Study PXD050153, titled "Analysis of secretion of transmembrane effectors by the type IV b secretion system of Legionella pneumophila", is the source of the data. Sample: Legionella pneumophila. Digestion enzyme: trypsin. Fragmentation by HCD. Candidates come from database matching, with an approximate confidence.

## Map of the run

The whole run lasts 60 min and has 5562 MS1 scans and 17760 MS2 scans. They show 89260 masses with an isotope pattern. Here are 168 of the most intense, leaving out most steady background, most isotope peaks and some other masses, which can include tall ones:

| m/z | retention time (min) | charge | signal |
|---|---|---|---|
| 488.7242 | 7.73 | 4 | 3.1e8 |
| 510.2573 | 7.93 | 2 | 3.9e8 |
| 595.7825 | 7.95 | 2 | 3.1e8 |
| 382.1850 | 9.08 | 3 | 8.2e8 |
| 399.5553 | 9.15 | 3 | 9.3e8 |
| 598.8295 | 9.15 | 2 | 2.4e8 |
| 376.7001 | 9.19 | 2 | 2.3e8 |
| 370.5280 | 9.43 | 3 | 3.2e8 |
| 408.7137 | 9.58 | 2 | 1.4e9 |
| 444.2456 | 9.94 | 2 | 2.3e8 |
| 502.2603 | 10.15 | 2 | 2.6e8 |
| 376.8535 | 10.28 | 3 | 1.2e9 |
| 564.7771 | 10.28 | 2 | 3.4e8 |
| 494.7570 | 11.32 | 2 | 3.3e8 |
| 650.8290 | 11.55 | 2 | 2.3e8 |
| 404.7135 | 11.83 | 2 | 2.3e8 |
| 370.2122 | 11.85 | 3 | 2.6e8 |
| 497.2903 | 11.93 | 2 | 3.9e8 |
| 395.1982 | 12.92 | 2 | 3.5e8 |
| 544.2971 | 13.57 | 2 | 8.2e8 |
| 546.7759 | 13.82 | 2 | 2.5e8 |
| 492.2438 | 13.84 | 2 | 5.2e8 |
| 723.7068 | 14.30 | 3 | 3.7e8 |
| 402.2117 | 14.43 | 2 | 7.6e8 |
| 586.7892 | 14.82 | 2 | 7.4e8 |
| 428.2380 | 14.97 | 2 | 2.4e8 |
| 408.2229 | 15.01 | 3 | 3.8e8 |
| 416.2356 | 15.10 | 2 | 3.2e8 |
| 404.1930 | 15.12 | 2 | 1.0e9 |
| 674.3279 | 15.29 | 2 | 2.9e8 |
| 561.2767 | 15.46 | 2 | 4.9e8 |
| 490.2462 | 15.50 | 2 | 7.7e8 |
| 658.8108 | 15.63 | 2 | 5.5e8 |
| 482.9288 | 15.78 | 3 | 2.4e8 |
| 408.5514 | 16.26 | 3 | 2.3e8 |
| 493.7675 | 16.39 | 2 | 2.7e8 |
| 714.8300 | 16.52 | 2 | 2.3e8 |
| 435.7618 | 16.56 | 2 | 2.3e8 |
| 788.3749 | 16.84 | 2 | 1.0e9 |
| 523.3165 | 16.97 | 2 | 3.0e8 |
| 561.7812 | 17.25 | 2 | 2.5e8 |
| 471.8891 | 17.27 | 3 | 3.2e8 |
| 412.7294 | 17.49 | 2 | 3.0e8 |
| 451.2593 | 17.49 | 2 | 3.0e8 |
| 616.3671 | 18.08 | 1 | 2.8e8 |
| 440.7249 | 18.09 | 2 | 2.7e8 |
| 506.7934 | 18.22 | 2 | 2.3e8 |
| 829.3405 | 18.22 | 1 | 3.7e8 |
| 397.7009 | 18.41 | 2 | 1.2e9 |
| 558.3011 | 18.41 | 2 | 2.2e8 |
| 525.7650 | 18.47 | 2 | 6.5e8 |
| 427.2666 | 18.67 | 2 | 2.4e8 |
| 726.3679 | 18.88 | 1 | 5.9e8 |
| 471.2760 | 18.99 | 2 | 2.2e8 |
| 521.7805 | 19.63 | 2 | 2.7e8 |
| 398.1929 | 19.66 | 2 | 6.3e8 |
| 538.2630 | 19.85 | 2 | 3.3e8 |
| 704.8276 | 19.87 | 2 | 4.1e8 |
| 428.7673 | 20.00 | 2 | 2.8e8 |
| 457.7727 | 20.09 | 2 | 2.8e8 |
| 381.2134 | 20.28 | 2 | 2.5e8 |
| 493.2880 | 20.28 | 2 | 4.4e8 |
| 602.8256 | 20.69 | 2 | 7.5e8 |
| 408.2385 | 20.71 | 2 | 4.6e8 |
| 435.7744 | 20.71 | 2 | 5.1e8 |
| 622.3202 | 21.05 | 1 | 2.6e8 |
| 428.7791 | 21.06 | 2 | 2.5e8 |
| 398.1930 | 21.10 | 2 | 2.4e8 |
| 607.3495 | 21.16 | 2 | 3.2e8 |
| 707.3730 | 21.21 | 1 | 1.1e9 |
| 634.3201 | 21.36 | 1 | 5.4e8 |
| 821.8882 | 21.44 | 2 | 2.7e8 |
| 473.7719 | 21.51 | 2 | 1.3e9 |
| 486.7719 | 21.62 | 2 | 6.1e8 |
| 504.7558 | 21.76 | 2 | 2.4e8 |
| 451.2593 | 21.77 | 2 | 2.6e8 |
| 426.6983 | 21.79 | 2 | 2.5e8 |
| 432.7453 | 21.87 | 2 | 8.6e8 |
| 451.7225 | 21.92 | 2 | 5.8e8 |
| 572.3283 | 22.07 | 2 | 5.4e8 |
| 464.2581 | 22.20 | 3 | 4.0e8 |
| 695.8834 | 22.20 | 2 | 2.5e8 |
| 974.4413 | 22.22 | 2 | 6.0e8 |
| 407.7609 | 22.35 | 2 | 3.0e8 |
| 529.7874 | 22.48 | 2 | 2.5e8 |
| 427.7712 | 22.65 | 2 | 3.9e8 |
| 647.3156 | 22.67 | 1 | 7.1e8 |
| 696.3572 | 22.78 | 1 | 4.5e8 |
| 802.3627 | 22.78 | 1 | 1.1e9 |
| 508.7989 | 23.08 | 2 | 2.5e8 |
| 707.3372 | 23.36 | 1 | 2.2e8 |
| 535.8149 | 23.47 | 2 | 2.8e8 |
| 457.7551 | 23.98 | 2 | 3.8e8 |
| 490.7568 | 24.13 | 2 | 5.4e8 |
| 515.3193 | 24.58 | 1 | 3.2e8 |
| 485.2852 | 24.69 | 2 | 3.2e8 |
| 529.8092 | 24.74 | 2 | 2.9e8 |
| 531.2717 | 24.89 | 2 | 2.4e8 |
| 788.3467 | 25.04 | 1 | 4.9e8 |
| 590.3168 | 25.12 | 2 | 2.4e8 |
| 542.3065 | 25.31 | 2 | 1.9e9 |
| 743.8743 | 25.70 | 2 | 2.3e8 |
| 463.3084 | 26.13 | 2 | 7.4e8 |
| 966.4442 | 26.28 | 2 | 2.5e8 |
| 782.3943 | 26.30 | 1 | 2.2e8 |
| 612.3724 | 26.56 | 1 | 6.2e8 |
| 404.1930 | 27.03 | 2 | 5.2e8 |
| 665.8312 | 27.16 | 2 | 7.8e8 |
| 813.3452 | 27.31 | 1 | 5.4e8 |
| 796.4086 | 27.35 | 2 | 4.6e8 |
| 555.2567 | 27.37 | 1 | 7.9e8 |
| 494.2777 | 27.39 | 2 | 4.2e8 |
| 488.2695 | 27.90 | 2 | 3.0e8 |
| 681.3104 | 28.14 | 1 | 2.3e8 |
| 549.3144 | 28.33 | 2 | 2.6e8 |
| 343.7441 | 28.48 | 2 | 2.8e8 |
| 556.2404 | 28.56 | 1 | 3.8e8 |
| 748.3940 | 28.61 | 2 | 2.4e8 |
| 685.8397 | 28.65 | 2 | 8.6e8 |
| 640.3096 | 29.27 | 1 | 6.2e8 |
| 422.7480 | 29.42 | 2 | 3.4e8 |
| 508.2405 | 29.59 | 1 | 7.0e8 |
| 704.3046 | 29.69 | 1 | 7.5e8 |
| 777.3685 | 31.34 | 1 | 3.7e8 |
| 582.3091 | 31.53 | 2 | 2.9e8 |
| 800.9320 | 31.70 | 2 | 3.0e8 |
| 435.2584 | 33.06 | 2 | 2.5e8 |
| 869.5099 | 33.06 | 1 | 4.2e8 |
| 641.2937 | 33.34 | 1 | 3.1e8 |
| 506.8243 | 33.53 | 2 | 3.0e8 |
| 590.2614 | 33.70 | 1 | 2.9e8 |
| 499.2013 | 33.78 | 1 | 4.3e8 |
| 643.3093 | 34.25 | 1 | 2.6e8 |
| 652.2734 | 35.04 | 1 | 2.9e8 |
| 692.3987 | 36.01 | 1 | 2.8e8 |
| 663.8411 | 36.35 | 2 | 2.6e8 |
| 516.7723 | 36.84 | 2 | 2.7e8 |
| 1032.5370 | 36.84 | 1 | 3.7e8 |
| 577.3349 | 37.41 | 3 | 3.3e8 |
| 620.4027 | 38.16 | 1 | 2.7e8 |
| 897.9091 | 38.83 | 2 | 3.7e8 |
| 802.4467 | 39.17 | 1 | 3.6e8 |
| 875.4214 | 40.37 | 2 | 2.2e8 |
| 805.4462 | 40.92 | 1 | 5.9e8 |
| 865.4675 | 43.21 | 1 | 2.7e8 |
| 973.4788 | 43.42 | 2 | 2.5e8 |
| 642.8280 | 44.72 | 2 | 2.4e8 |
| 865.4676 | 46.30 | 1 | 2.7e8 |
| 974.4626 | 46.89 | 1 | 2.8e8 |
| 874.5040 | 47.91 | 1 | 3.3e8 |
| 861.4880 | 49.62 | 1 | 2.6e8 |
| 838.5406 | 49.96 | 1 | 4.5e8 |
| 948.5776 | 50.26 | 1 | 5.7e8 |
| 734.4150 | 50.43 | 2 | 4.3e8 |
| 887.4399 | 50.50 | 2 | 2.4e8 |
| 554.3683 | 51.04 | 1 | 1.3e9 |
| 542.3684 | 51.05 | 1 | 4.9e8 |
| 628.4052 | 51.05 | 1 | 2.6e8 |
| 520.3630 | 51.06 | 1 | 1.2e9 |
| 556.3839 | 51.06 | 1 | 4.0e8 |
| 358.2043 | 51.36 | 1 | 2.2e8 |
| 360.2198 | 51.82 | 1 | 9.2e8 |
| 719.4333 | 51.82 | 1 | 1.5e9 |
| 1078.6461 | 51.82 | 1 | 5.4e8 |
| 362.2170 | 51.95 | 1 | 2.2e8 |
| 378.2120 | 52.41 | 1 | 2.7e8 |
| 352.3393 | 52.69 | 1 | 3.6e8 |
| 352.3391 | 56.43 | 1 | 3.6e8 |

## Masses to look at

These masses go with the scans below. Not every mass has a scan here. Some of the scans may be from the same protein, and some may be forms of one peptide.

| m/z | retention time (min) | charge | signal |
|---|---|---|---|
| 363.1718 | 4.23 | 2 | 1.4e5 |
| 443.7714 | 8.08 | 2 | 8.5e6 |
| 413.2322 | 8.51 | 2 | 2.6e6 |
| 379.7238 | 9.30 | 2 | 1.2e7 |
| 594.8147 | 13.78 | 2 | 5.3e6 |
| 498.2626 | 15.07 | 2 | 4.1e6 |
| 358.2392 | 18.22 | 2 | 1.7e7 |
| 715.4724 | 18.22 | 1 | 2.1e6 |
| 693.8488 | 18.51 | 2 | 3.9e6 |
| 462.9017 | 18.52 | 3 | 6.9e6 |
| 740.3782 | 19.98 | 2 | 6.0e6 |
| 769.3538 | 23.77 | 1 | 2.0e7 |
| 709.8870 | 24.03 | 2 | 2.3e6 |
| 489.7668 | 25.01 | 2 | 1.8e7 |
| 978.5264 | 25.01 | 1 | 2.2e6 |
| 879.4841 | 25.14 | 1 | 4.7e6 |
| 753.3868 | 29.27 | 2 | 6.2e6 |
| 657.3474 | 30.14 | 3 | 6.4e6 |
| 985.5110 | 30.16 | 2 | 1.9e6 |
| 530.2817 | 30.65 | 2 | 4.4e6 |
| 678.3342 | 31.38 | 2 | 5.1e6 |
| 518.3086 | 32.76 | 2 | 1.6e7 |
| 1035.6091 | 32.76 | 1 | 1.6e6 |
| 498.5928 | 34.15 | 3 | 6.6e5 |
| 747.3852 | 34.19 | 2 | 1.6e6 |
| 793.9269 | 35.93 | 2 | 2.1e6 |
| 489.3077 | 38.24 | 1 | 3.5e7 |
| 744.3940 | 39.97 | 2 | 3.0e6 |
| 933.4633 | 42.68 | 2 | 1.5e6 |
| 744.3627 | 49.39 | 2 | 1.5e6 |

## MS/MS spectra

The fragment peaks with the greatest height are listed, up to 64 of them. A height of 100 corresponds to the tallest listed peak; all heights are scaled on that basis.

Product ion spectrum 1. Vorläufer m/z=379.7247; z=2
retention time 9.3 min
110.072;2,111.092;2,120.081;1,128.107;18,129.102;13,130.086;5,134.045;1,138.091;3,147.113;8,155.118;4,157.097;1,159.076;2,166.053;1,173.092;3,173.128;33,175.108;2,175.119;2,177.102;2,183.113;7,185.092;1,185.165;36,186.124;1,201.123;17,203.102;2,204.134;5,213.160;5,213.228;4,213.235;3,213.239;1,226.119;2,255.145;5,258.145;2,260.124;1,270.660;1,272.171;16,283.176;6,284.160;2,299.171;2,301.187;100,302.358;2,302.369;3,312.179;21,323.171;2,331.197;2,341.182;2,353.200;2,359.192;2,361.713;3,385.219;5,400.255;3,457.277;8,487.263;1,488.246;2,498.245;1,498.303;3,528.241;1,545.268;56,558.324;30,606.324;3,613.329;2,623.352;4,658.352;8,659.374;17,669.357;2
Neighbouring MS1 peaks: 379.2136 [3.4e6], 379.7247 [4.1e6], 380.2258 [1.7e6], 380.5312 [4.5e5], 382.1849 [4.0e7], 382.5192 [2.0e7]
Ion assignments:
| m/z | ion |
|---|---|
| 129.102 | y1-H2O |
| 130.086 | y1-NH3 |
| 147.113 | y1 |
| 157.097 | int. GV |
| 159.076 | int. TG |
| 173.128 | a2 |
| 175.108 | int. TT-CO |
| 183.113 | b2-H2O |
| 185.092 | int. TT-H2O |
| 186.124 | y2-H2O |
| 201.123 | b2 |
| 203.102 | int. TT |
| 204.134 | y2 |
| 258.145 | int. TGV |
| 260.124 | int. TTG |
| 270.660 | y6-H2O++ |
| 283.176 | y3-H2O |
| 284.160 | b3-H2O |
| 301.187 | y3 |
| 331.197 | a4 |
| 341.182 | b4-H2O |
| 359.192 | b4 |
| 400.255 | y4 |
| 457.277 | y5 |
| 558.324 | y6 |
| 659.374 | y7 |
Suggested sequence: VTTGVPGK 0.99

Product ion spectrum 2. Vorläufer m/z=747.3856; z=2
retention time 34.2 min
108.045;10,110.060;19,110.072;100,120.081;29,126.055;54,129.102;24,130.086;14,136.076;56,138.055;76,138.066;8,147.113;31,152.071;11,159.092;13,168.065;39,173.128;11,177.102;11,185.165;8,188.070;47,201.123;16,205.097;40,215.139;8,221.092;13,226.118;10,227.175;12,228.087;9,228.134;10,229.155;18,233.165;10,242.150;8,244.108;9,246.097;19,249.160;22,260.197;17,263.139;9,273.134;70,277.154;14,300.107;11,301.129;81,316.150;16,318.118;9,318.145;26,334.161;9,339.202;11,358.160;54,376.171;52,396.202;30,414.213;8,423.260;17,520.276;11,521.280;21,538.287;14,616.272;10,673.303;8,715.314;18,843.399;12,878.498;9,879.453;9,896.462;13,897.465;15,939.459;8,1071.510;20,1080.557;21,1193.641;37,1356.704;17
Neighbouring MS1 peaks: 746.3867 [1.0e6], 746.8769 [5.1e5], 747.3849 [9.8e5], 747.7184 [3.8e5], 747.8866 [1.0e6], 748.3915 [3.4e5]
Ion assignments:
| m/z | ion |
|---|---|
| 110.072 | Imm-H |
| 129.102 | y1-H2O |
| 130.086 | y1-NH3 |
| 136.076 | Imm-Y |
| 147.113 | y1 |
| 173.128 | int. LS-CO |
| 201.123 | int. LS |
| 228.134 | int. LN |
| 249.160 | int. YL-CO |
| 260.197 | y2 |
| 273.134 | a2 |
| 277.154 | int. YL |
| 301.129 | b2 |
| 316.150 | int. LSD |
| 396.202 | b3-H2O |
| 414.213 | b3 |
| 423.260 | y3 |
| 520.276 | y4-H2O |
| 538.287 | y4 |
| 616.272 | b5 |
| 843.399 | b7 |
| 878.498 | y7 |
| 939.459 | b8-NH3 |
| 1071.510 | b9 |
| 1080.557 | y9 |
| 1193.641 | y10 |
| 1356.704 | y11 |
Suggested sequence: HYLSDLNIDYLK 0.99

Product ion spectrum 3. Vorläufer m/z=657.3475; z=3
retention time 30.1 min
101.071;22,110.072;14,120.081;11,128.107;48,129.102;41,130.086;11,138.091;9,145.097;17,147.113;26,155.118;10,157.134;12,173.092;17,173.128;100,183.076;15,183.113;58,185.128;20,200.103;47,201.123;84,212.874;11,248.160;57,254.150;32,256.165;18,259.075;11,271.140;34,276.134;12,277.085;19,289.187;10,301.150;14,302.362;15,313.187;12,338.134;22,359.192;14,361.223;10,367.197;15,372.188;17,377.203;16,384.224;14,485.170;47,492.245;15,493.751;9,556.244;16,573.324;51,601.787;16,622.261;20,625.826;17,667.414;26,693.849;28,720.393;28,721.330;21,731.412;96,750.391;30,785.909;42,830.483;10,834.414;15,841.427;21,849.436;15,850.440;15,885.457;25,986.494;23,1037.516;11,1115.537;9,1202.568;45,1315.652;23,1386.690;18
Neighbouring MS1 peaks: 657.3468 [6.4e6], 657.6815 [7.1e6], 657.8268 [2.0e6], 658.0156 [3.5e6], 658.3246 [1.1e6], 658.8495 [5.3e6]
Ion assignments:
| m/z | ion |
|---|---|
| 101.071 | Imm-Q |
| 110.072 | Imm-H |
| 120.081 | Imm-F |
| 129.102 | y1-H2O |
| 130.086 | y1-NH3 |
| 145.097 | int. TA-CO |
| 147.113 | y1 |
| 157.134 | int. AL-CO |
| 173.092 | int. TA |
| 173.128 | a2 |
| 183.113 | b2-H2O |
| 185.128 | int. AL |
| 200.103 | int. AQ |
| 201.123 | b2 |
| 248.160 | y2 |
| 254.150 | b3-H2O |
| 256.165 | int. ALA |
| 271.140 | int. AQA |
| 301.150 | int. TAQ |
| 313.187 | int. QAL |
| 359.192 | y3-H2O |
| 372.188 | int. TAQA |
| 377.203 | y3 |
| 384.224 | int. AQAL |
| 493.751 | y8++ |
| 573.324 | y5 |
| 601.787 | y10++ |
| 625.826 | b12++ |
| 693.849 | y12++ |
| 720.393 | y6 |
| 750.391 | y13++ |
| 785.909 | y14++ |
| 841.427 | y15-NH3++ |
| 849.436 | y7 |
| 850.440 | y7 13C |
| 885.457 | y16++ |
| 986.494 | y8 |
| 1115.537 | y9 |
| 1202.568 | y10 |
| 1315.652 | y11 |
| 1386.690 | y12 |
Suggested sequence: VTAQALAISEHEFPVETK 0.99

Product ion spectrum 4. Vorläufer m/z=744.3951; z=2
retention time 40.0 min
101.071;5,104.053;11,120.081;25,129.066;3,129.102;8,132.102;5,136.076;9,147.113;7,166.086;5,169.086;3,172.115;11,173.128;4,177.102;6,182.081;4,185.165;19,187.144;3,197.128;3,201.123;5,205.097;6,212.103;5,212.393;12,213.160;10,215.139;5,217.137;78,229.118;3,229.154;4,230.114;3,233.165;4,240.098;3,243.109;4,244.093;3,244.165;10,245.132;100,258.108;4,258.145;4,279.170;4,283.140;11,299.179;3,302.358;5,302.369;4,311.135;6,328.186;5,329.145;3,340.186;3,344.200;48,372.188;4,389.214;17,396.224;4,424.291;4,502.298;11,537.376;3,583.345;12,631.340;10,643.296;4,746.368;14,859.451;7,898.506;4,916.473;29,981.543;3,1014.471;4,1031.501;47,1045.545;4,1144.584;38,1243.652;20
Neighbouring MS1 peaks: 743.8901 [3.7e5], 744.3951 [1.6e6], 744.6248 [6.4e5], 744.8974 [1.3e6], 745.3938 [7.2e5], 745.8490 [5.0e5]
Ion assignments:
| m/z | ion |
|---|---|
| 101.071 | Imm-Q |
| 104.053 | Imm-M |
| 129.102 | y1-H2O |
| 147.113 | y1 |
| 185.165 | int. LV-CO |
| 201.123 | int. ID-CO |
| 213.160 | int. LV |
| 217.137 | a2 |
| 229.118 | int. ID |
| 243.109 | int. NQ |
| 245.132 | b2 |
| 258.145 | y2-NH3 |
| 328.186 | int. VID |
| 344.200 | b3 |
| 372.188 | y3-NH3 |
| 389.214 | y3 |
| 502.298 | y4 |
| 631.340 | y5 |
| 746.368 | y6 |
| 859.451 | y7 |
| 916.473 | y8 |
| 1014.471 | y9-NH3 |
| 1031.501 | y9 |
| 1144.584 | y10 |
| 1243.652 | y11 |
Suggested sequence: MLVIDGLDELNQK 0.99

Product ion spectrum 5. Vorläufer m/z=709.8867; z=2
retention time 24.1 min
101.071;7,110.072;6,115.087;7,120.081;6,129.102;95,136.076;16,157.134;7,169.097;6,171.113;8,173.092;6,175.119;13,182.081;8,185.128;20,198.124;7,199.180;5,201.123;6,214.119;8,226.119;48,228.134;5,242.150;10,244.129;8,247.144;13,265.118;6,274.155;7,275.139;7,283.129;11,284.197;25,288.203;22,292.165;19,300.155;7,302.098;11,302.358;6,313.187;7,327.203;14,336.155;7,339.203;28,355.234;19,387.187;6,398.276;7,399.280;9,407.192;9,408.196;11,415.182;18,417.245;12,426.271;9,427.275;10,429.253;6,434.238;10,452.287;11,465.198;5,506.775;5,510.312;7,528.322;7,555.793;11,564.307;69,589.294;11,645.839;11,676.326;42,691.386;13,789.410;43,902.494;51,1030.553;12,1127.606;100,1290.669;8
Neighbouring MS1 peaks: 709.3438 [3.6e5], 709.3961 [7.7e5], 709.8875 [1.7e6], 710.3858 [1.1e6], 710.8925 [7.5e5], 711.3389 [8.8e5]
Ion assignments:
| m/z | ion |
|---|---|
| 101.071 | Imm-Q |
| 136.076 | Imm-Y |
| 175.119 | y1 |
| 198.124 | int. PQ-CO |
| 201.123 | int. IS |
| 226.119 | int. PQ |
| 242.150 | int. QL |
| 274.155 | b2-H2O |
| 275.139 | b2-NH3 |
| 288.203 | y2 |
| 292.165 | b2 |
| 302.098 | int. GDE |
| 339.203 | int. PQL |
| 355.234 | int. QLI |
| 415.182 | int. GDEI |
| 417.245 | y3 |
| 452.287 | int. PQLI |
| 506.775 | y9-H2O++ |
| 555.793 | y10-NH3++ |
| 564.307 | y10++ |
| 589.294 | y5 |
| 645.839 | y11++ |
| 676.326 | y6 |
| 789.410 | y7 |
| 902.494 | y8 |
| 1030.553 | y9 |
| 1127.606 | y10 |
| 1290.669 | y11 |
Suggested sequence: KYPQLISGDEIR 0.99

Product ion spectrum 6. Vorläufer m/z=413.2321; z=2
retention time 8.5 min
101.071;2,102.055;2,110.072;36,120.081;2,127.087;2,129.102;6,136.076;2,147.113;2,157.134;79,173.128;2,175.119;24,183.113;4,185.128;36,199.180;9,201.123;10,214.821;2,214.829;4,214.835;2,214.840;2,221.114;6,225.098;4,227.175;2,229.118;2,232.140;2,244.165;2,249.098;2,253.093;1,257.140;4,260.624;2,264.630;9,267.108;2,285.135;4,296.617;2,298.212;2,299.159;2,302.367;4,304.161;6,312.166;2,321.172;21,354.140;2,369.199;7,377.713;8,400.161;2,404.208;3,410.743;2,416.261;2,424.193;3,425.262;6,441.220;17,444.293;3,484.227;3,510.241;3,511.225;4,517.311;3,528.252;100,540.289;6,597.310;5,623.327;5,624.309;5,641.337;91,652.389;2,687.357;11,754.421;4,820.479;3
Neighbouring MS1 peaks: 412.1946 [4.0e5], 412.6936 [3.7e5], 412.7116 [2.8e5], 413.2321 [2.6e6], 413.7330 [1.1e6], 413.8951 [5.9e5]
Ion assignments:
| m/z | ion |
|---|---|
| 102.055 | Imm-E |
| 110.072 | Imm-H |
| 157.134 | a2 |
| 173.128 | int. IS-CO |
| 175.119 | y1 |
| 183.113 | int. IS-H2O |
| 185.128 | b2 |
| 199.180 | int. LI-CO |
| 201.123 | int. IS |
| 225.098 | int. SH |
| 227.175 | int. LI |
| 249.098 | int. HE-H2O |
| 264.630 | y4++ |
| 267.108 | int. HE |
| 298.212 | b3 |
| 304.161 | y2 |
| 312.166 | y5-H2O++ |
| 321.172 | y5++ |
| 354.140 | int. SHE |
| 369.199 | y6-NH3++ |
| 377.713 | y6++ |
| 424.193 | y3-NH3 |
| 441.220 | y3 |
| 510.241 | y4-H2O |
| 511.225 | y4-NH3 |
| 528.252 | y4 |
| 623.327 | y5-H2O |
| 624.309 | y5-NH3 |
| 641.337 | y5 |
| 754.421 | y6 |
Suggested sequence: ALISHER 0.99

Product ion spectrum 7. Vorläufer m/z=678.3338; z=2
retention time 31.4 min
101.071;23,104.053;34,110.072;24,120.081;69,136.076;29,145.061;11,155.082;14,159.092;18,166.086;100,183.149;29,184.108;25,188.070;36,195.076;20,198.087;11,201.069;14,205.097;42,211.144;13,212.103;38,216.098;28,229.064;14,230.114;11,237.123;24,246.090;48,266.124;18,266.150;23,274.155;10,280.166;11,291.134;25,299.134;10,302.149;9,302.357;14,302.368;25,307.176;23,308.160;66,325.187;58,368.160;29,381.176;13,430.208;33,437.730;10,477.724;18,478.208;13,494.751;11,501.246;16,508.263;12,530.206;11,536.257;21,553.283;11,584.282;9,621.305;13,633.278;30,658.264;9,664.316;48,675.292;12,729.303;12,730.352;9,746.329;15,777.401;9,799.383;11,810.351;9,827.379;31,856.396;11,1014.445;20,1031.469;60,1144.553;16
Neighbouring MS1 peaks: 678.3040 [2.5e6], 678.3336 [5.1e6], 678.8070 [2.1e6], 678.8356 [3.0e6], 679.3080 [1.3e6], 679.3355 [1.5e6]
Ion assignments:
| m/z | ion |
|---|---|
| 101.071 | Imm-Q |
| 110.072 | Imm-H |
| 136.076 | Imm-Y |
| 159.092 | Imm-W |
| 184.108 | a2 |
| 195.076 | b2-NH3 |
| 205.097 | y1 |
| 212.103 | b2 |
| 307.176 | b3-H2O |
| 308.160 | b3-NH3 |
| 325.187 | b3 |
| 368.160 | y2 |
| 478.208 | y3-H2O |
| 494.751 | b9++ |
| 621.305 | y10++ |
| 633.278 | y4 |
| 1014.445 | y8-NH3 |
| 1031.469 | y8 |
| 1144.553 | y9 |
Suggested sequence: NPIGNNLHQYW 0.90

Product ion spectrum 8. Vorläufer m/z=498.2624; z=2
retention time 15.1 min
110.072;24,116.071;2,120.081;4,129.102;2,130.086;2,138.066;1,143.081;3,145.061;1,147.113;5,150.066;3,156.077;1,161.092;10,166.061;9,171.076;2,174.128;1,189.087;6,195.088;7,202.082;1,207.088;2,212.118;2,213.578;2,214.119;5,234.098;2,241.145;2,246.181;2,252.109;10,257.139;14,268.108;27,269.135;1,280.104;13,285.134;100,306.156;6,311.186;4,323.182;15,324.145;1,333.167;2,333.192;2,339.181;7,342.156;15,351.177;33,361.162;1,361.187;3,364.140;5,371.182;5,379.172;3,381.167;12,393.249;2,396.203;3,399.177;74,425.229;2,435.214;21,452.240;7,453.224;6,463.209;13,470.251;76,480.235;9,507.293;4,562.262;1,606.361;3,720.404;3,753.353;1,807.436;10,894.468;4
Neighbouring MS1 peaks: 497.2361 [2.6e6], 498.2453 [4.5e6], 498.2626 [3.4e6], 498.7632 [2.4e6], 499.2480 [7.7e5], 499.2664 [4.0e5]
Ion assignments:
| m/z | ion |
|---|---|
| 120.081 | Imm-F |
| 129.102 | y1-H2O |
| 130.086 | y1-NH3 |
| 147.113 | y1 |
| 161.092 | a2 |
| 171.076 | b2-H2O |
| 189.087 | b2 |
| 246.181 | y2 |
| 393.249 | y3 |
| 507.293 | y4 |
| 606.361 | y5 |
| 720.404 | y6 |
| 807.436 | y7 |
| 894.468 | y8 |
Suggested sequence: TSSNVNFVK 0.90

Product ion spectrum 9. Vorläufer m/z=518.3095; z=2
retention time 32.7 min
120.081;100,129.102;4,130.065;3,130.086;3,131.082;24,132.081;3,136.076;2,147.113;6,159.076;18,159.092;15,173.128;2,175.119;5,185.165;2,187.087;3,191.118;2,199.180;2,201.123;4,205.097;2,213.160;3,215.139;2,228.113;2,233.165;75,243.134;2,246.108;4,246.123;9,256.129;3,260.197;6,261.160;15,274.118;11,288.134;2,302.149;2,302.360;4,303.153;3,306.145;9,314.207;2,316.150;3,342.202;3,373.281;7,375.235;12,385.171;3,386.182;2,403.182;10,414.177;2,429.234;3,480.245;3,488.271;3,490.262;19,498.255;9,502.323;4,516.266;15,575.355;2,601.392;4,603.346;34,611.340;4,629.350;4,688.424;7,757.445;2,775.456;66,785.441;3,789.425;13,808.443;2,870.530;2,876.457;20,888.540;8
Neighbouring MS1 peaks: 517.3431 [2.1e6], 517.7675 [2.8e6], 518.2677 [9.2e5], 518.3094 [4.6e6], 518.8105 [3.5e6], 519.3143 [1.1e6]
Ion assignments:
| m/z | ion |
|---|---|
| 120.081 | Imm-F |
| 129.102 | y1-H2O |
| 130.086 | y1-NH3 |
| 147.113 | y1 |
| 173.128 | int. LS-CO |
| 201.123 | int. LS |
| 215.139 | int. EL-CO |
| 233.165 | a2 |
| 243.134 | int. EL |
| 260.197 | y2 |
| 261.160 | b2 |
| 316.150 | int. SVE |
| 342.202 | int. VEL |
| 373.281 | y3 |
| 403.182 | int. SSVE |
| 429.234 | int. SVEL |
| 502.323 | y4 |
| 601.392 | y5 |
| 688.424 | y6 |
| 757.445 | y7-H2O |
| 775.456 | y7 |
| 870.530 | y8-H2O |
| 888.540 | y8 |
Suggested sequence: FLSSVELIK 0.99

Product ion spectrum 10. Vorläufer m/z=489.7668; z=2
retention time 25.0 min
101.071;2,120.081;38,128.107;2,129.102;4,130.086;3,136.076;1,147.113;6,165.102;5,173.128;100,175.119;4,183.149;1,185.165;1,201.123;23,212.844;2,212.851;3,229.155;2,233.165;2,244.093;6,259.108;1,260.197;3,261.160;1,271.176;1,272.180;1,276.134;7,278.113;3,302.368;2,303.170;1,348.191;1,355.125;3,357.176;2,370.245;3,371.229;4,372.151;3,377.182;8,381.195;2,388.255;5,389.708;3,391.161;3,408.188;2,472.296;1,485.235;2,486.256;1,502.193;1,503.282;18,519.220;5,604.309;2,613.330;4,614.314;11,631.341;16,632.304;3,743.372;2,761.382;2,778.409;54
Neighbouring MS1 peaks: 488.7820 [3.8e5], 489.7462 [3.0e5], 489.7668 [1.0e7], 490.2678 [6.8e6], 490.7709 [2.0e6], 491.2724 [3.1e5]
Ion assignments:
| m/z | ion |
|---|---|
| 101.071 | Imm-Q |
| 120.081 | Imm-F |
| 129.102 | y1-H2O |
| 130.086 | y1-NH3 |
| 147.113 | y1 |
| 173.128 | a2 |
| 201.123 | b2 |
| 233.165 | int. LF-CO |
| 244.093 | int. QD |
| 260.197 | y2 |
| 261.160 | int. LF |
| 276.134 | int. FQ |
| 348.191 | b3 |
| 357.176 | int. DQL |
| 370.245 | y3-H2O |
| 371.229 | y3-NH3 |
| 372.151 | int. QDQ |
| 381.195 | y6-NH3++ |
| 388.255 | y3 |
| 389.708 | y6++ |
| 391.161 | int. FQD |
| 485.235 | int. QDQL |
| 486.256 | y4-NH3 |
| 503.282 | y4 |
| 519.220 | int. FQDQ |
| 613.330 | y5-H2O |
| 614.314 | y5-NH3 |
| 631.341 | y5 |
| 761.382 | y6-NH3 |
| 778.409 | y6 |
Suggested sequence: SLFQDQLK 0.99

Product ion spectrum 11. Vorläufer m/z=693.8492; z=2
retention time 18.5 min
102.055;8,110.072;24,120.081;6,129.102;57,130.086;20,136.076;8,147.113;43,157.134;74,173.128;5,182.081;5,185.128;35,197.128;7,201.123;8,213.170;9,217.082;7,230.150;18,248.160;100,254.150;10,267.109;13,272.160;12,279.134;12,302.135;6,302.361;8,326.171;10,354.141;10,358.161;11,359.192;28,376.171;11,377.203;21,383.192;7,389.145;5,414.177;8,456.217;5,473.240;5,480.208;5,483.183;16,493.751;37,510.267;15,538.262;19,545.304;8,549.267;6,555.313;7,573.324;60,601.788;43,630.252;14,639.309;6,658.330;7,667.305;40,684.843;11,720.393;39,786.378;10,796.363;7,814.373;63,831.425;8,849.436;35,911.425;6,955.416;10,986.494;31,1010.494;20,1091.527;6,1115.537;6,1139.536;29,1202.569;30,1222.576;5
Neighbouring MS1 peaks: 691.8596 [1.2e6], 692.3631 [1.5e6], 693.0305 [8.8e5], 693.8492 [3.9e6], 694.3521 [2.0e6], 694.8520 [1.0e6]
Relative to scan 3, this peptide measures about 583.34 Da lighter. The peaks in common include that scan's y5, y6, y7, y8, y8++, y9, y10 and y10++.
Ion assignments:
| m/z | ion |
|---|---|
| 102.055 | Imm-E |
| 110.072 | Imm-H |
| 120.081 | Imm-F |
| 129.102 | y1-H2O |
| 130.086 | y1-NH3 |
| 147.113 | y1 |
| 157.134 | a2 |
| 173.128 | int. IS-CO |
| 185.128 | b2 |
| 197.128 | int. PV |
| 201.123 | int. IS |
| 217.082 | int. SE |
| 230.150 | y2-H2O |
| 248.160 | y2 |
| 254.150 | b3-H2O |
| 267.109 | int. EH |
| 272.160 | b3 |
| 326.171 | int. PVE |
| 354.141 | int. SEH |
| 359.192 | y3-H2O |
| 377.203 | y3 |
| 383.192 | b4-H2O |
| 414.177 | int. HEF |
| 456.217 | b8++ |
| 473.240 | int. EFPV |
| 483.183 | int. SEHE |
| 493.751 | y8++ |
| 510.267 | a5 |
| 538.262 | b5 |
| 549.267 | y9-H2O++ |
| 555.313 | y5-H2O |
| 573.324 | y5 |
| 601.788 | y10++ |
| 639.309 | a6 |
| 658.330 | y11++ |
| 667.305 | b6 |
| 684.843 | p-H2O++ |
| 720.393 | y6 |
| 786.378 | a7 |
| 796.363 | b7-H2O |
| 814.373 | b7 |
| 831.425 | y7-H2O |
| 849.436 | y7 |
| 911.425 | b8 |
| 986.494 | y8 |
| 1010.494 | b9 |
| 1115.537 | y9 |
| 1139.536 | b10 |
| 1202.569 | y10 |
| 1222.576 | b11-H2O |
Suggested sequence: AISEHEFPVETK 0.99

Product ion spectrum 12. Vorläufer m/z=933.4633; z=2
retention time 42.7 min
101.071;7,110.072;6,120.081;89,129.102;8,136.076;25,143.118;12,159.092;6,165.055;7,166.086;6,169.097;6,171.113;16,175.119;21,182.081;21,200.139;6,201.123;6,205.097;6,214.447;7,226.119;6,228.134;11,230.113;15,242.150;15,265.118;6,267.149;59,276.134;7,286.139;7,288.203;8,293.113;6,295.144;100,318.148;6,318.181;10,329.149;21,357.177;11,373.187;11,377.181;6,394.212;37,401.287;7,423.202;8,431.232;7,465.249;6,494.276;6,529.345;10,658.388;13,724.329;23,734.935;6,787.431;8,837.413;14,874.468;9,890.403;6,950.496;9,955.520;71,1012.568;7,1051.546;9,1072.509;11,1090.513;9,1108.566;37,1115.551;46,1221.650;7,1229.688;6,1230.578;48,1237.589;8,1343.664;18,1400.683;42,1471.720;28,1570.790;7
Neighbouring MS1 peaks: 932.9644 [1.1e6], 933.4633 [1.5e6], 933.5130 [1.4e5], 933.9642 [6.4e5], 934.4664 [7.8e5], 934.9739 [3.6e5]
Ion assignments:
| m/z | ion |
|---|---|
| 101.071 | Imm-Q |
| 120.081 | Imm-F |
| 143.118 | int. VA-CO |
| 169.097 | int. PA |
| 171.113 | int. VA |
| 175.119 | y1 |
| 228.134 | int. VAG |
| 242.150 | int. QL |
| 267.149 | a2 |
| 286.139 | int. GLD |
| 288.203 | y2 |
| 295.144 | b2 |
| 318.181 | int. FVA |
| 357.177 | int. AGLD |
| 394.212 | b3 |
| 401.287 | y3 |
| 465.249 | b4 |
| 529.345 | y4 |
| 658.388 | y5 |
| 787.431 | y6 |
| 955.520 | y8 |
| 1115.551 | y9 |
| 1230.578 | y10 |
| 1343.664 | y11 |
| 1400.683 | y12 |
| 1471.720 | y13 |
| 1570.790 | y14 |
Suggested sequence: FFVAGLDC(+57.02)PAEEQLIR isolated at M+1 0.90

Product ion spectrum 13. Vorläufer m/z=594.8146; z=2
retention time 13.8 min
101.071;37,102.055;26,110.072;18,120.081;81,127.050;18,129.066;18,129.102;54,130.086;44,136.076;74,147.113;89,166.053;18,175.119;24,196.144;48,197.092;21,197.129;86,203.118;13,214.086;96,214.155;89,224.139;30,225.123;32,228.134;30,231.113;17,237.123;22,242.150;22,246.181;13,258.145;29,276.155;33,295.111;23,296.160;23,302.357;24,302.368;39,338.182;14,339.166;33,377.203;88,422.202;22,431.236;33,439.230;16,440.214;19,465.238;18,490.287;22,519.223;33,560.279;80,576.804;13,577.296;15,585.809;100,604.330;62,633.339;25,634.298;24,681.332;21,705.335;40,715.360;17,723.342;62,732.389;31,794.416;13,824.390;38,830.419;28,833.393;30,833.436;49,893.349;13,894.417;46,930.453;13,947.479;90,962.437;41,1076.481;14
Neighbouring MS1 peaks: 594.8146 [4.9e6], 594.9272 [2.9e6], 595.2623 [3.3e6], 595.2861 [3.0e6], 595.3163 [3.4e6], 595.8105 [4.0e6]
Ion assignments:
| m/z | ion |
|---|---|
| 101.071 | a1 |
| 102.055 | Imm-E |
| 129.102 | y1-H2O |
| 130.086 | y1-NH3 |
| 147.113 | y1 |
| 214.155 | a2 |
| 224.139 | b2-H2O |
| 225.123 | b2-NH3 |
| 228.134 | int. LN |
| 242.150 | b2 |
| 258.145 | y2-H2O |
| 276.155 | y2 |
| 338.182 | b3-H2O |
| 339.166 | b3-NH3 |
| 377.203 | y3 |
| 439.230 | b4-H2O |
| 440.214 | b4-NH3 |
| 465.238 | y8-H2O++ |
| 490.287 | y4 |
| 585.809 | p-H2O++ |
| 604.330 | y5 |
| 681.332 | b6-H2O |
| 715.360 | y6-NH3 |
| 732.389 | y6 |
| 794.416 | b7-H2O |
| 833.436 | y7 |
| 930.453 | y8-NH3 |
| 947.479 | y8 |
Suggested sequence: QLNTQNITEK 0.99

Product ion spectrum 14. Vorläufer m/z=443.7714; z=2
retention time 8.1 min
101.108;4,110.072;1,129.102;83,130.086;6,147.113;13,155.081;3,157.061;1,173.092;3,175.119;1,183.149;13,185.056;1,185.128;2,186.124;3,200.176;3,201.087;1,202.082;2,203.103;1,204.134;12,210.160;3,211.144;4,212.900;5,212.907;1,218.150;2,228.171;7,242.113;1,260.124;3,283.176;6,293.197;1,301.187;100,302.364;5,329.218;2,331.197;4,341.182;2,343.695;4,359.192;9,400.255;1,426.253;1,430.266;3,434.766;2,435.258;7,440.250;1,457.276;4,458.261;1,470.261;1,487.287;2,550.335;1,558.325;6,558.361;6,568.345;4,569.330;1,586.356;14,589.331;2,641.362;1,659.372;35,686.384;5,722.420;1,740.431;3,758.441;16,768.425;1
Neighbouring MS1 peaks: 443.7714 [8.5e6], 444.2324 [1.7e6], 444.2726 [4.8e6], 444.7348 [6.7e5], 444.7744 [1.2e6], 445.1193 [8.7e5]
Compared with scan 1, this peptide measures about 128.09 Da heavier. Recurring here: scan 1's y1, y2, y3, y4, y5, y6 and y7. Shifted by that mass: scan 1's b2 to 329.218 (b3 here), b4 to 487.287 (b5 here).
Ion assignments:
| m/z | ion |
|---|---|
| 101.108 | a1 |
| 129.102 | y1-H2O |
| 130.086 | y1-NH3 |
| 147.113 | y1 |
| 155.081 | int. PG |
| 186.124 | y2-H2O |
| 200.176 | a2 |
| 203.103 | int. TT |
| 204.134 | y2 |
| 210.160 | b2-H2O |
| 211.144 | b2-NH3 |
| 228.171 | b2 |
| 242.113 | int. TTG-H2O |
| 260.124 | int. TTG |
| 283.176 | y3-H2O |
| 301.187 | y3 |
| 329.218 | b3 |
| 359.192 | int. VTTG |
| 400.255 | y4 |
| 430.266 | b4 |
| 434.766 | p-H2O++ |
| 435.258 | p-NH3++ |
| 440.250 | y5-NH3 |
| 457.276 | y5 |
| 470.261 | b5-NH3 |
| 487.287 | b5 |
| 558.325 | y6 |
| 558.361 | a6 |
| 568.345 | b6-H2O |
| 569.330 | b6-NH3 |
| 586.356 | b6 |
| 641.362 | y7-H2O |
| 659.372 | y7 |
| 722.420 | b8-H2O |
| 740.431 | b8 |
| 758.441 | y8 |
Suggested sequence: KVTTGVPGK 0.99

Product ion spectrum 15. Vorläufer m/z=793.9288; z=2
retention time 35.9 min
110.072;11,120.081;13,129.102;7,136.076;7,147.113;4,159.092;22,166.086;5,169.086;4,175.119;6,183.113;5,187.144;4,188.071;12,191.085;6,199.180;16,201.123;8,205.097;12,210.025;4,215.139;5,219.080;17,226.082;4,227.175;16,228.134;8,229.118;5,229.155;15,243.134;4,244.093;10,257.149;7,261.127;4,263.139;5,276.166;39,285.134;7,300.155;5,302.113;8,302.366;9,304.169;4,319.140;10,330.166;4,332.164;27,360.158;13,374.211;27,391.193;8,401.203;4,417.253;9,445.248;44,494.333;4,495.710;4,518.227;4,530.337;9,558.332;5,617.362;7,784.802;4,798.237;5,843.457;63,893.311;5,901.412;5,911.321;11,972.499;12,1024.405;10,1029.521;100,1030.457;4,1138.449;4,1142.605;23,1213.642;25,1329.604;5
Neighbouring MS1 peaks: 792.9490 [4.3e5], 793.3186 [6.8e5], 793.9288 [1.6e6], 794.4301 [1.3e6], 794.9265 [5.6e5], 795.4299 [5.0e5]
Ion assignments:
| m/z | ion |
|---|---|
| 175.119 | y1 |
| 191.085 | int. M(+15.99)A-CO |
| 199.180 | a2 |
| 201.123 | int. ID-CO |
| 215.139 | int. EL-CO |
| 219.080 | int. M(+15.99)A |
| 227.175 | b2 |
| 229.118 | int. ID |
| 243.134 | int. EL |
| 261.127 | int. LM(+15.99) |
| 276.166 | y2 |
| 300.155 | int. IGE |
| 330.166 | int. IDT |
| 332.164 | int. LM(+15.99)A |
| 374.211 | b3 |
| 391.193 | y3 |
| 417.253 | a4 |
| 445.248 | b4 |
| 494.333 | b5-CH4SO |
| 530.337 | a5 |
| 558.332 | b5 |
| 617.362 | y5 |
| 843.457 | y7 |
| 972.499 | y8 |
| 1029.521 | y9 |
| 1142.605 | y10 |
| 1213.642 | y11 |
Suggested sequence: LLM(+15.99)AIGEPELIDTR 0.99

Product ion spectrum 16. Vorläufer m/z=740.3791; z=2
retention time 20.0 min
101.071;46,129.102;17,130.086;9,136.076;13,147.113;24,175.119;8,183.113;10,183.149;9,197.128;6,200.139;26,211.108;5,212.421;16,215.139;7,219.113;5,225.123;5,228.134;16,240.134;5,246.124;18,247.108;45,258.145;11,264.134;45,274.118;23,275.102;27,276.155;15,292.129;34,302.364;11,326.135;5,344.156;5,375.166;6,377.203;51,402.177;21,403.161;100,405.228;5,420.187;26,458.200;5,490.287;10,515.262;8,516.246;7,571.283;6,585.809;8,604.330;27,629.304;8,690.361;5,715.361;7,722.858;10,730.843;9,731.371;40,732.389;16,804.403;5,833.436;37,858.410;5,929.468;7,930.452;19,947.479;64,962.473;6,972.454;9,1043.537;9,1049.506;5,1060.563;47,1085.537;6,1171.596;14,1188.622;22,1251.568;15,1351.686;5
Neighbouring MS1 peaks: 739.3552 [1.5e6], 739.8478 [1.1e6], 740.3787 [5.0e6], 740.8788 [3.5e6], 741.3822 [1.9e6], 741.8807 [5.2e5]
Compared with scan 13, the neutral mass is about 291.13 Da heavier. The peaks in common include scan 13's y1, y2, y3, y4, y5, y6, y7 and y8.
Ion assignments:
| m/z | ion |
|---|---|
| 101.071 | a1 |
| 129.102 | y1-H2O |
| 130.086 | y1-NH3 |
| 136.076 | Imm-Y |
| 147.113 | y1 |
| 197.128 | int. IT-H2O |
| 215.139 | int. IT |
| 258.145 | y2-H2O |
| 264.134 | a2 |
| 274.118 | b2-H2O |
| 275.102 | b2-NH3 |
| 276.155 | y2 |
| 292.129 | b2 |
| 344.156 | int. NTQ |
| 377.203 | y3 |
| 402.177 | b3-H2O |
| 403.161 | b3-NH3 |
| 420.187 | b3 |
| 458.200 | int. NTQN |
| 490.287 | y4 |
| 515.262 | b4-H2O |
| 516.246 | b4-NH3 |
| 585.809 | y10-H2O++ |
| 604.330 | y5 |
| 629.304 | b5-H2O |
| 715.361 | y6-NH3 |
| 731.371 | p-H2O++ |
| 732.389 | y6 |
| 833.436 | y7 |
| 858.410 | b7-H2O |
| 929.468 | y8-H2O |
| 930.452 | y8-NH3 |
| 947.479 | y8 |
| 972.454 | b8-H2O |
| 1043.537 | y9-NH3 |
| 1060.563 | y9 |
| 1085.537 | b9-H2O |
| 1171.596 | y10-NH3 |
| 1188.622 | y10 |
| 1351.686 | y11 |
Suggested sequence: QYQLNTQNITEK 0.99
Probable second peptide in the scan: QVDSSSANGIDMVR [z=2] - y1 175.119, b2 228.134, y3 405.228, y6 690.361, y7 804.403, y9 962.473, y10 1049.506, y12 1251.568

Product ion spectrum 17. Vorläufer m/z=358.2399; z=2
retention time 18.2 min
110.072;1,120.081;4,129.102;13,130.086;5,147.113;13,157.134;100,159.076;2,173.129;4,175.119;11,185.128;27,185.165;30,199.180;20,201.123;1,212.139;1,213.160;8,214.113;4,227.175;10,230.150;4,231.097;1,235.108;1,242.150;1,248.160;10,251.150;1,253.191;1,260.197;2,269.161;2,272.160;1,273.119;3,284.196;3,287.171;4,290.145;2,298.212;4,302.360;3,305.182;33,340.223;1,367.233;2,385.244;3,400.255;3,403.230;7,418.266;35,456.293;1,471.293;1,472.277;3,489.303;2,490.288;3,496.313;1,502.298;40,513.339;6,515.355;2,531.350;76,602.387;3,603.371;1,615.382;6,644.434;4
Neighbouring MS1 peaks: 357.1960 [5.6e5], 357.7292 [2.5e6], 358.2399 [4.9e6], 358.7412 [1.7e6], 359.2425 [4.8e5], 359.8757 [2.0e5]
Ion assignments:
| m/z | ion |
|---|---|
| 129.102 | y1-H2O |
| 130.086 | y1-NH3 |
| 147.113 | y1 |
| 157.134 | a2 |
| 159.076 | int. GT |
| 185.128 | b2 |
| 199.180 | int. II-CO |
| 201.123 | y4-NH3++ |
| 227.175 | int. II |
| 230.150 | y2-H2O |
| 248.160 | y2 |
| 272.160 | int. LGT |
| 284.196 | int. ILG |
| 287.171 | y3-H2O |
| 298.212 | b3 |
| 305.182 | y3 |
| 385.244 | int. ILGT |
| 400.255 | y4-H2O |
| 418.266 | y4 |
| 513.339 | y5-H2O |
| 531.350 | y5 |
| 644.434 | y6 |
Suggested sequence: AIILGTK 0.90

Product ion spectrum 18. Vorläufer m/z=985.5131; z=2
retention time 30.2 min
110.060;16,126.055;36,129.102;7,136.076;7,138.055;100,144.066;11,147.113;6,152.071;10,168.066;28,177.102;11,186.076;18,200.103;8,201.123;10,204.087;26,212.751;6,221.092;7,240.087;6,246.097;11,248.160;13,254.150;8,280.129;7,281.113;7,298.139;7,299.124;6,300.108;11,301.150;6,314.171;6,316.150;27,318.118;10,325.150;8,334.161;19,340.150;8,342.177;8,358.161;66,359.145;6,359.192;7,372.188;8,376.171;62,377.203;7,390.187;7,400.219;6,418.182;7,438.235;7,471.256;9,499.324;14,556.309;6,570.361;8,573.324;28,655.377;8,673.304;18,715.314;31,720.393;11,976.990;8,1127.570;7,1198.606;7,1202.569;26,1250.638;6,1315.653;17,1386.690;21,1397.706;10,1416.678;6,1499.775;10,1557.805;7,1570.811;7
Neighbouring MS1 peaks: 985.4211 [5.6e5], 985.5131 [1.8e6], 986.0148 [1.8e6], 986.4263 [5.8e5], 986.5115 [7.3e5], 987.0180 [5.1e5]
Same neutral mass as scan 3, in a different charge state and at about the same time. Shared peaks include that scan's y1, y2, y3, y5, y6, y10, y11 and y12.
Ion assignments:
| m/z | ion |
|---|---|
| 129.102 | y1-H2O |
| 147.113 | y1 |
| 201.123 | b2 |
| 248.160 | y2 |
| 254.150 | b3-H2O |
| 301.150 | int. TAQ |
| 359.192 | y3-H2O |
| 372.188 | int. TAQA |
| 377.203 | y3 |
| 400.219 | b4 |
| 471.256 | b5 |
| 573.324 | y5 |
| 655.377 | b7 |
| 720.393 | y6 |
| 1202.569 | y10 |
| 1250.638 | b12 |
| 1315.653 | y11 |
| 1386.690 | y12 |
| 1397.706 | b13 |
| 1499.775 | y13 |
| 1570.811 | y14 |
Suggested sequence: VTAQALAISEHEFPVETK 0.99

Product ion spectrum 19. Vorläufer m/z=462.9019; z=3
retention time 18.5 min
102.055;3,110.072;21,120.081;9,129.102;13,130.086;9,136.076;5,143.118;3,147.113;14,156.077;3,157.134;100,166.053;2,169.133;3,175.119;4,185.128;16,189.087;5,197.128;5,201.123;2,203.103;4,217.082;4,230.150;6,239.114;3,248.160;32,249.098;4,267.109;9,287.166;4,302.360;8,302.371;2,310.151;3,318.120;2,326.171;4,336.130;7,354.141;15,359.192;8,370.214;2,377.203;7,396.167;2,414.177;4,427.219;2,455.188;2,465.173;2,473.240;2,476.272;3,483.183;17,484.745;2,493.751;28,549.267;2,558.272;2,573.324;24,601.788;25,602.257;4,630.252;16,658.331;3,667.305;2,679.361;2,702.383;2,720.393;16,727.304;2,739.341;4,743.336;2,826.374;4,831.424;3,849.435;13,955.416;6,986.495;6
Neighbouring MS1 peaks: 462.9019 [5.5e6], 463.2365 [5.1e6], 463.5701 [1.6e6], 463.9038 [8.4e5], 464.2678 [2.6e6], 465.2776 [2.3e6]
Same neutral mass as scan 11, in a different charge state and at about the same time. Shared peaks include that scan's y3, y5, y6, y7, y8, y8++, y10++ and y11++.
Ion assignments:
| m/z | ion |
|---|---|
| 102.055 | Imm-E |
| 110.072 | Imm-H |
| 120.081 | Imm-F |
| 129.102 | y1-H2O |
| 130.086 | y1-NH3 |
| 147.113 | y1 |
| 157.134 | a2 |
| 169.133 | int. PV-CO |
| 185.128 | b2 |
| 189.087 | int. SE-CO |
| 197.128 | int. PV |
| 201.123 | int. IS |
| 217.082 | int. SE |
| 230.150 | y2-H2O |
| 239.114 | int. EH-CO |
| 248.160 | y2 |
| 249.098 | int. EH-H2O |
| 267.109 | int. EH |
| 287.166 | y5++ |
| 326.171 | int. PVE |
| 336.130 | int. SEH-H2O |
| 354.141 | int. SEH |
| 359.192 | y3-H2O |
| 377.203 | y3 |
| 396.167 | int. HEF-H2O |
| 414.177 | int. HEF |
| 427.219 | int. PVET |
| 473.240 | int. EFPV |
| 476.272 | y4 |
| 483.183 | int. SEHE |
| 484.745 | y8-H2O++ |
| 493.751 | y8++ |
| 549.267 | y9-H2O++ |
| 558.272 | y9++ |
| 573.324 | y5 |
| 601.788 | y10++ |
| 658.331 | y11++ |
| 667.305 | b6 |
| 702.383 | y6-H2O |
| 720.393 | y6 |
| 831.424 | y7-H2O |
| 849.435 | y7 |
| 986.495 | y8 |
Suggested sequence: AISEHEFPVETK 0.99

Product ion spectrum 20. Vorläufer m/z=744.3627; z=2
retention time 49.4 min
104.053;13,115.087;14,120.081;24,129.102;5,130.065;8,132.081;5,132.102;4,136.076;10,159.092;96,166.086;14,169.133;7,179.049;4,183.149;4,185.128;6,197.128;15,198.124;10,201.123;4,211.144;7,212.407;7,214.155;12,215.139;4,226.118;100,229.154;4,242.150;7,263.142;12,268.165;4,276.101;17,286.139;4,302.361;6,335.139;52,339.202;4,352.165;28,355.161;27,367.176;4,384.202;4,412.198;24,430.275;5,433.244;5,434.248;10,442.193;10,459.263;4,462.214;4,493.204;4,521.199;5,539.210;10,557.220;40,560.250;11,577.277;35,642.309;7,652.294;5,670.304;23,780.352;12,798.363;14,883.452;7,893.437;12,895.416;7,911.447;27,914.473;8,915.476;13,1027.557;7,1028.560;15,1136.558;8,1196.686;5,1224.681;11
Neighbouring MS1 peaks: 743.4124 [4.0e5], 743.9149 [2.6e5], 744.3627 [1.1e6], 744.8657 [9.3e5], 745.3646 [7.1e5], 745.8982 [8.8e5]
Ion assignments:
| m/z | ion |
|---|---|
| 120.081 | Imm-F |
| 159.092 | Imm-W |
| 166.086 | y1 |
| 214.155 | a2 |
| 242.150 | b2 |
| 339.202 | b3 |
| 352.165 | y2 |
| 355.161 | int. PQE |
| 412.198 | int. PQW |
| 442.193 | int. PQES |
| 462.214 | y3-H2O |
| 557.220 | int. PQESD |
| 560.250 | y4-NH3 |
| 577.277 | y4 |
| 670.304 | int. PQESDI |
| 780.352 | b7-H2O |
| 798.363 | b7 |
| 883.452 | a8 |
| 893.437 | b8-H2O |
| 911.447 | b8 |
| 1136.558 | b10 |
Suggested sequence: QLPQESDIPQWF 0.99

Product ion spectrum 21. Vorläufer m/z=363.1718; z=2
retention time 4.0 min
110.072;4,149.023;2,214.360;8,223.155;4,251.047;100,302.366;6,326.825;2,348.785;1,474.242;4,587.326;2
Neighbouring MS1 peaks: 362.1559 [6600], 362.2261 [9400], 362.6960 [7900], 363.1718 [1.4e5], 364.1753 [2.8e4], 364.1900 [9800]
Ion assignments: no ion series assigned
Suggested sequence: none found

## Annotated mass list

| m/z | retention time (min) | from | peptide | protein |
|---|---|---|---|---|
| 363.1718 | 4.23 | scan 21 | no label | - |
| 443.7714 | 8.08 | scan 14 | KVTTGVPGK | atpB |
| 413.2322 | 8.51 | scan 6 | ALISHER | csrD |
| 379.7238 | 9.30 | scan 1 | VTTGVPGK | atpB |
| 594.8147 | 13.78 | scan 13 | QLNTQNITEK | S1/P1 nuclease (A0AAN5PXX8) |
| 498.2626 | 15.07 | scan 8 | TSSNVNFVK | S1/P1 nuclease (A0AAN5PXX8) |
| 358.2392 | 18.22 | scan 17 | AIILGTK | - |
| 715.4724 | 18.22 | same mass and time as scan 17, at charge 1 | AIILGTK | - |
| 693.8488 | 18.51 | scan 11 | AISEHEFPVETK | csrD |
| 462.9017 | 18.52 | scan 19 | AISEHEFPVETK | csrD |
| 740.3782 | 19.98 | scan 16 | QYQLNTQNITEK | S1/P1 nuclease (A0AAN5PXX8) |
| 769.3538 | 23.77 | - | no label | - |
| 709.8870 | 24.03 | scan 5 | KYPQLISGDEIR | csrD |
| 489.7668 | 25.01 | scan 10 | SLFQDQLK | csrD |
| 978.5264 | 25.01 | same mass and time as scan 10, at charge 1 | SLFQDQLK | csrD |
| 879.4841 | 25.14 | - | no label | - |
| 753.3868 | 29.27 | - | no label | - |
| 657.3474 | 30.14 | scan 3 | VTAQALAISEHEFPVETK | csrD |
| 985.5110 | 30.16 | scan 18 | VTAQALAISEHEFPVETK | csrD |
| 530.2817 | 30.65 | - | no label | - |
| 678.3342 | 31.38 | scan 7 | NPIGNNLHQYW | S1/P1 nuclease (A0AAN5PXX8) |
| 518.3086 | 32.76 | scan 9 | FLSSVELIK | csrD |
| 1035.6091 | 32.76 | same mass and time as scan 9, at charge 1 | FLSSVELIK | csrD |
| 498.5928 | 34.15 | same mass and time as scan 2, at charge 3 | HYLSDLNIDYLK | csrD |
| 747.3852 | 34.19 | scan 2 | HYLSDLNIDYLK | csrD |
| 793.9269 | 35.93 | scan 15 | LLM(+15.99)AIGEPELIDTR | Serine protein kinase (A0A131N591) |
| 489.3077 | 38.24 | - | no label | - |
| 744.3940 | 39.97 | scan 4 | MLVIDGLDELNQK | csrD |
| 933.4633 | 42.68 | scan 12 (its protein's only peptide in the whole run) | FFVAGLDC(+57.02)PAEEQLIR isolated at M+1 | cadA2 (rests on one peptide) |
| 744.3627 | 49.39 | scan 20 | QLPQESDIPQWF | csrD |

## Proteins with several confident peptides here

- Scans 1 and 14: 2 peptides of ATP synthase subunit a (atpB, A0AAN5TAZ0). These scans cover residues 75-83 of its 292 residues.
- Scans 2, 3, 4, 5, 6, 9, 10, 11, 18, 19 and 20: 9 peptides of Two component histidine kinase, GGDEF domain protein/EAL domain protein (csrD, A0A378K697). These scans cover residues 96-107, 181-198, 221-228, 272-284, 322-328, 399-410, 561-572 and 631-639 of its 639 residues.
- Scans 7, 8, 13 and 16: 4 peptides of S1/P1 nuclease (JBK99_01845, A0AAN5PXX8). These scans cover residues 64-72, 177-187 and 252-263 of its 287 residues.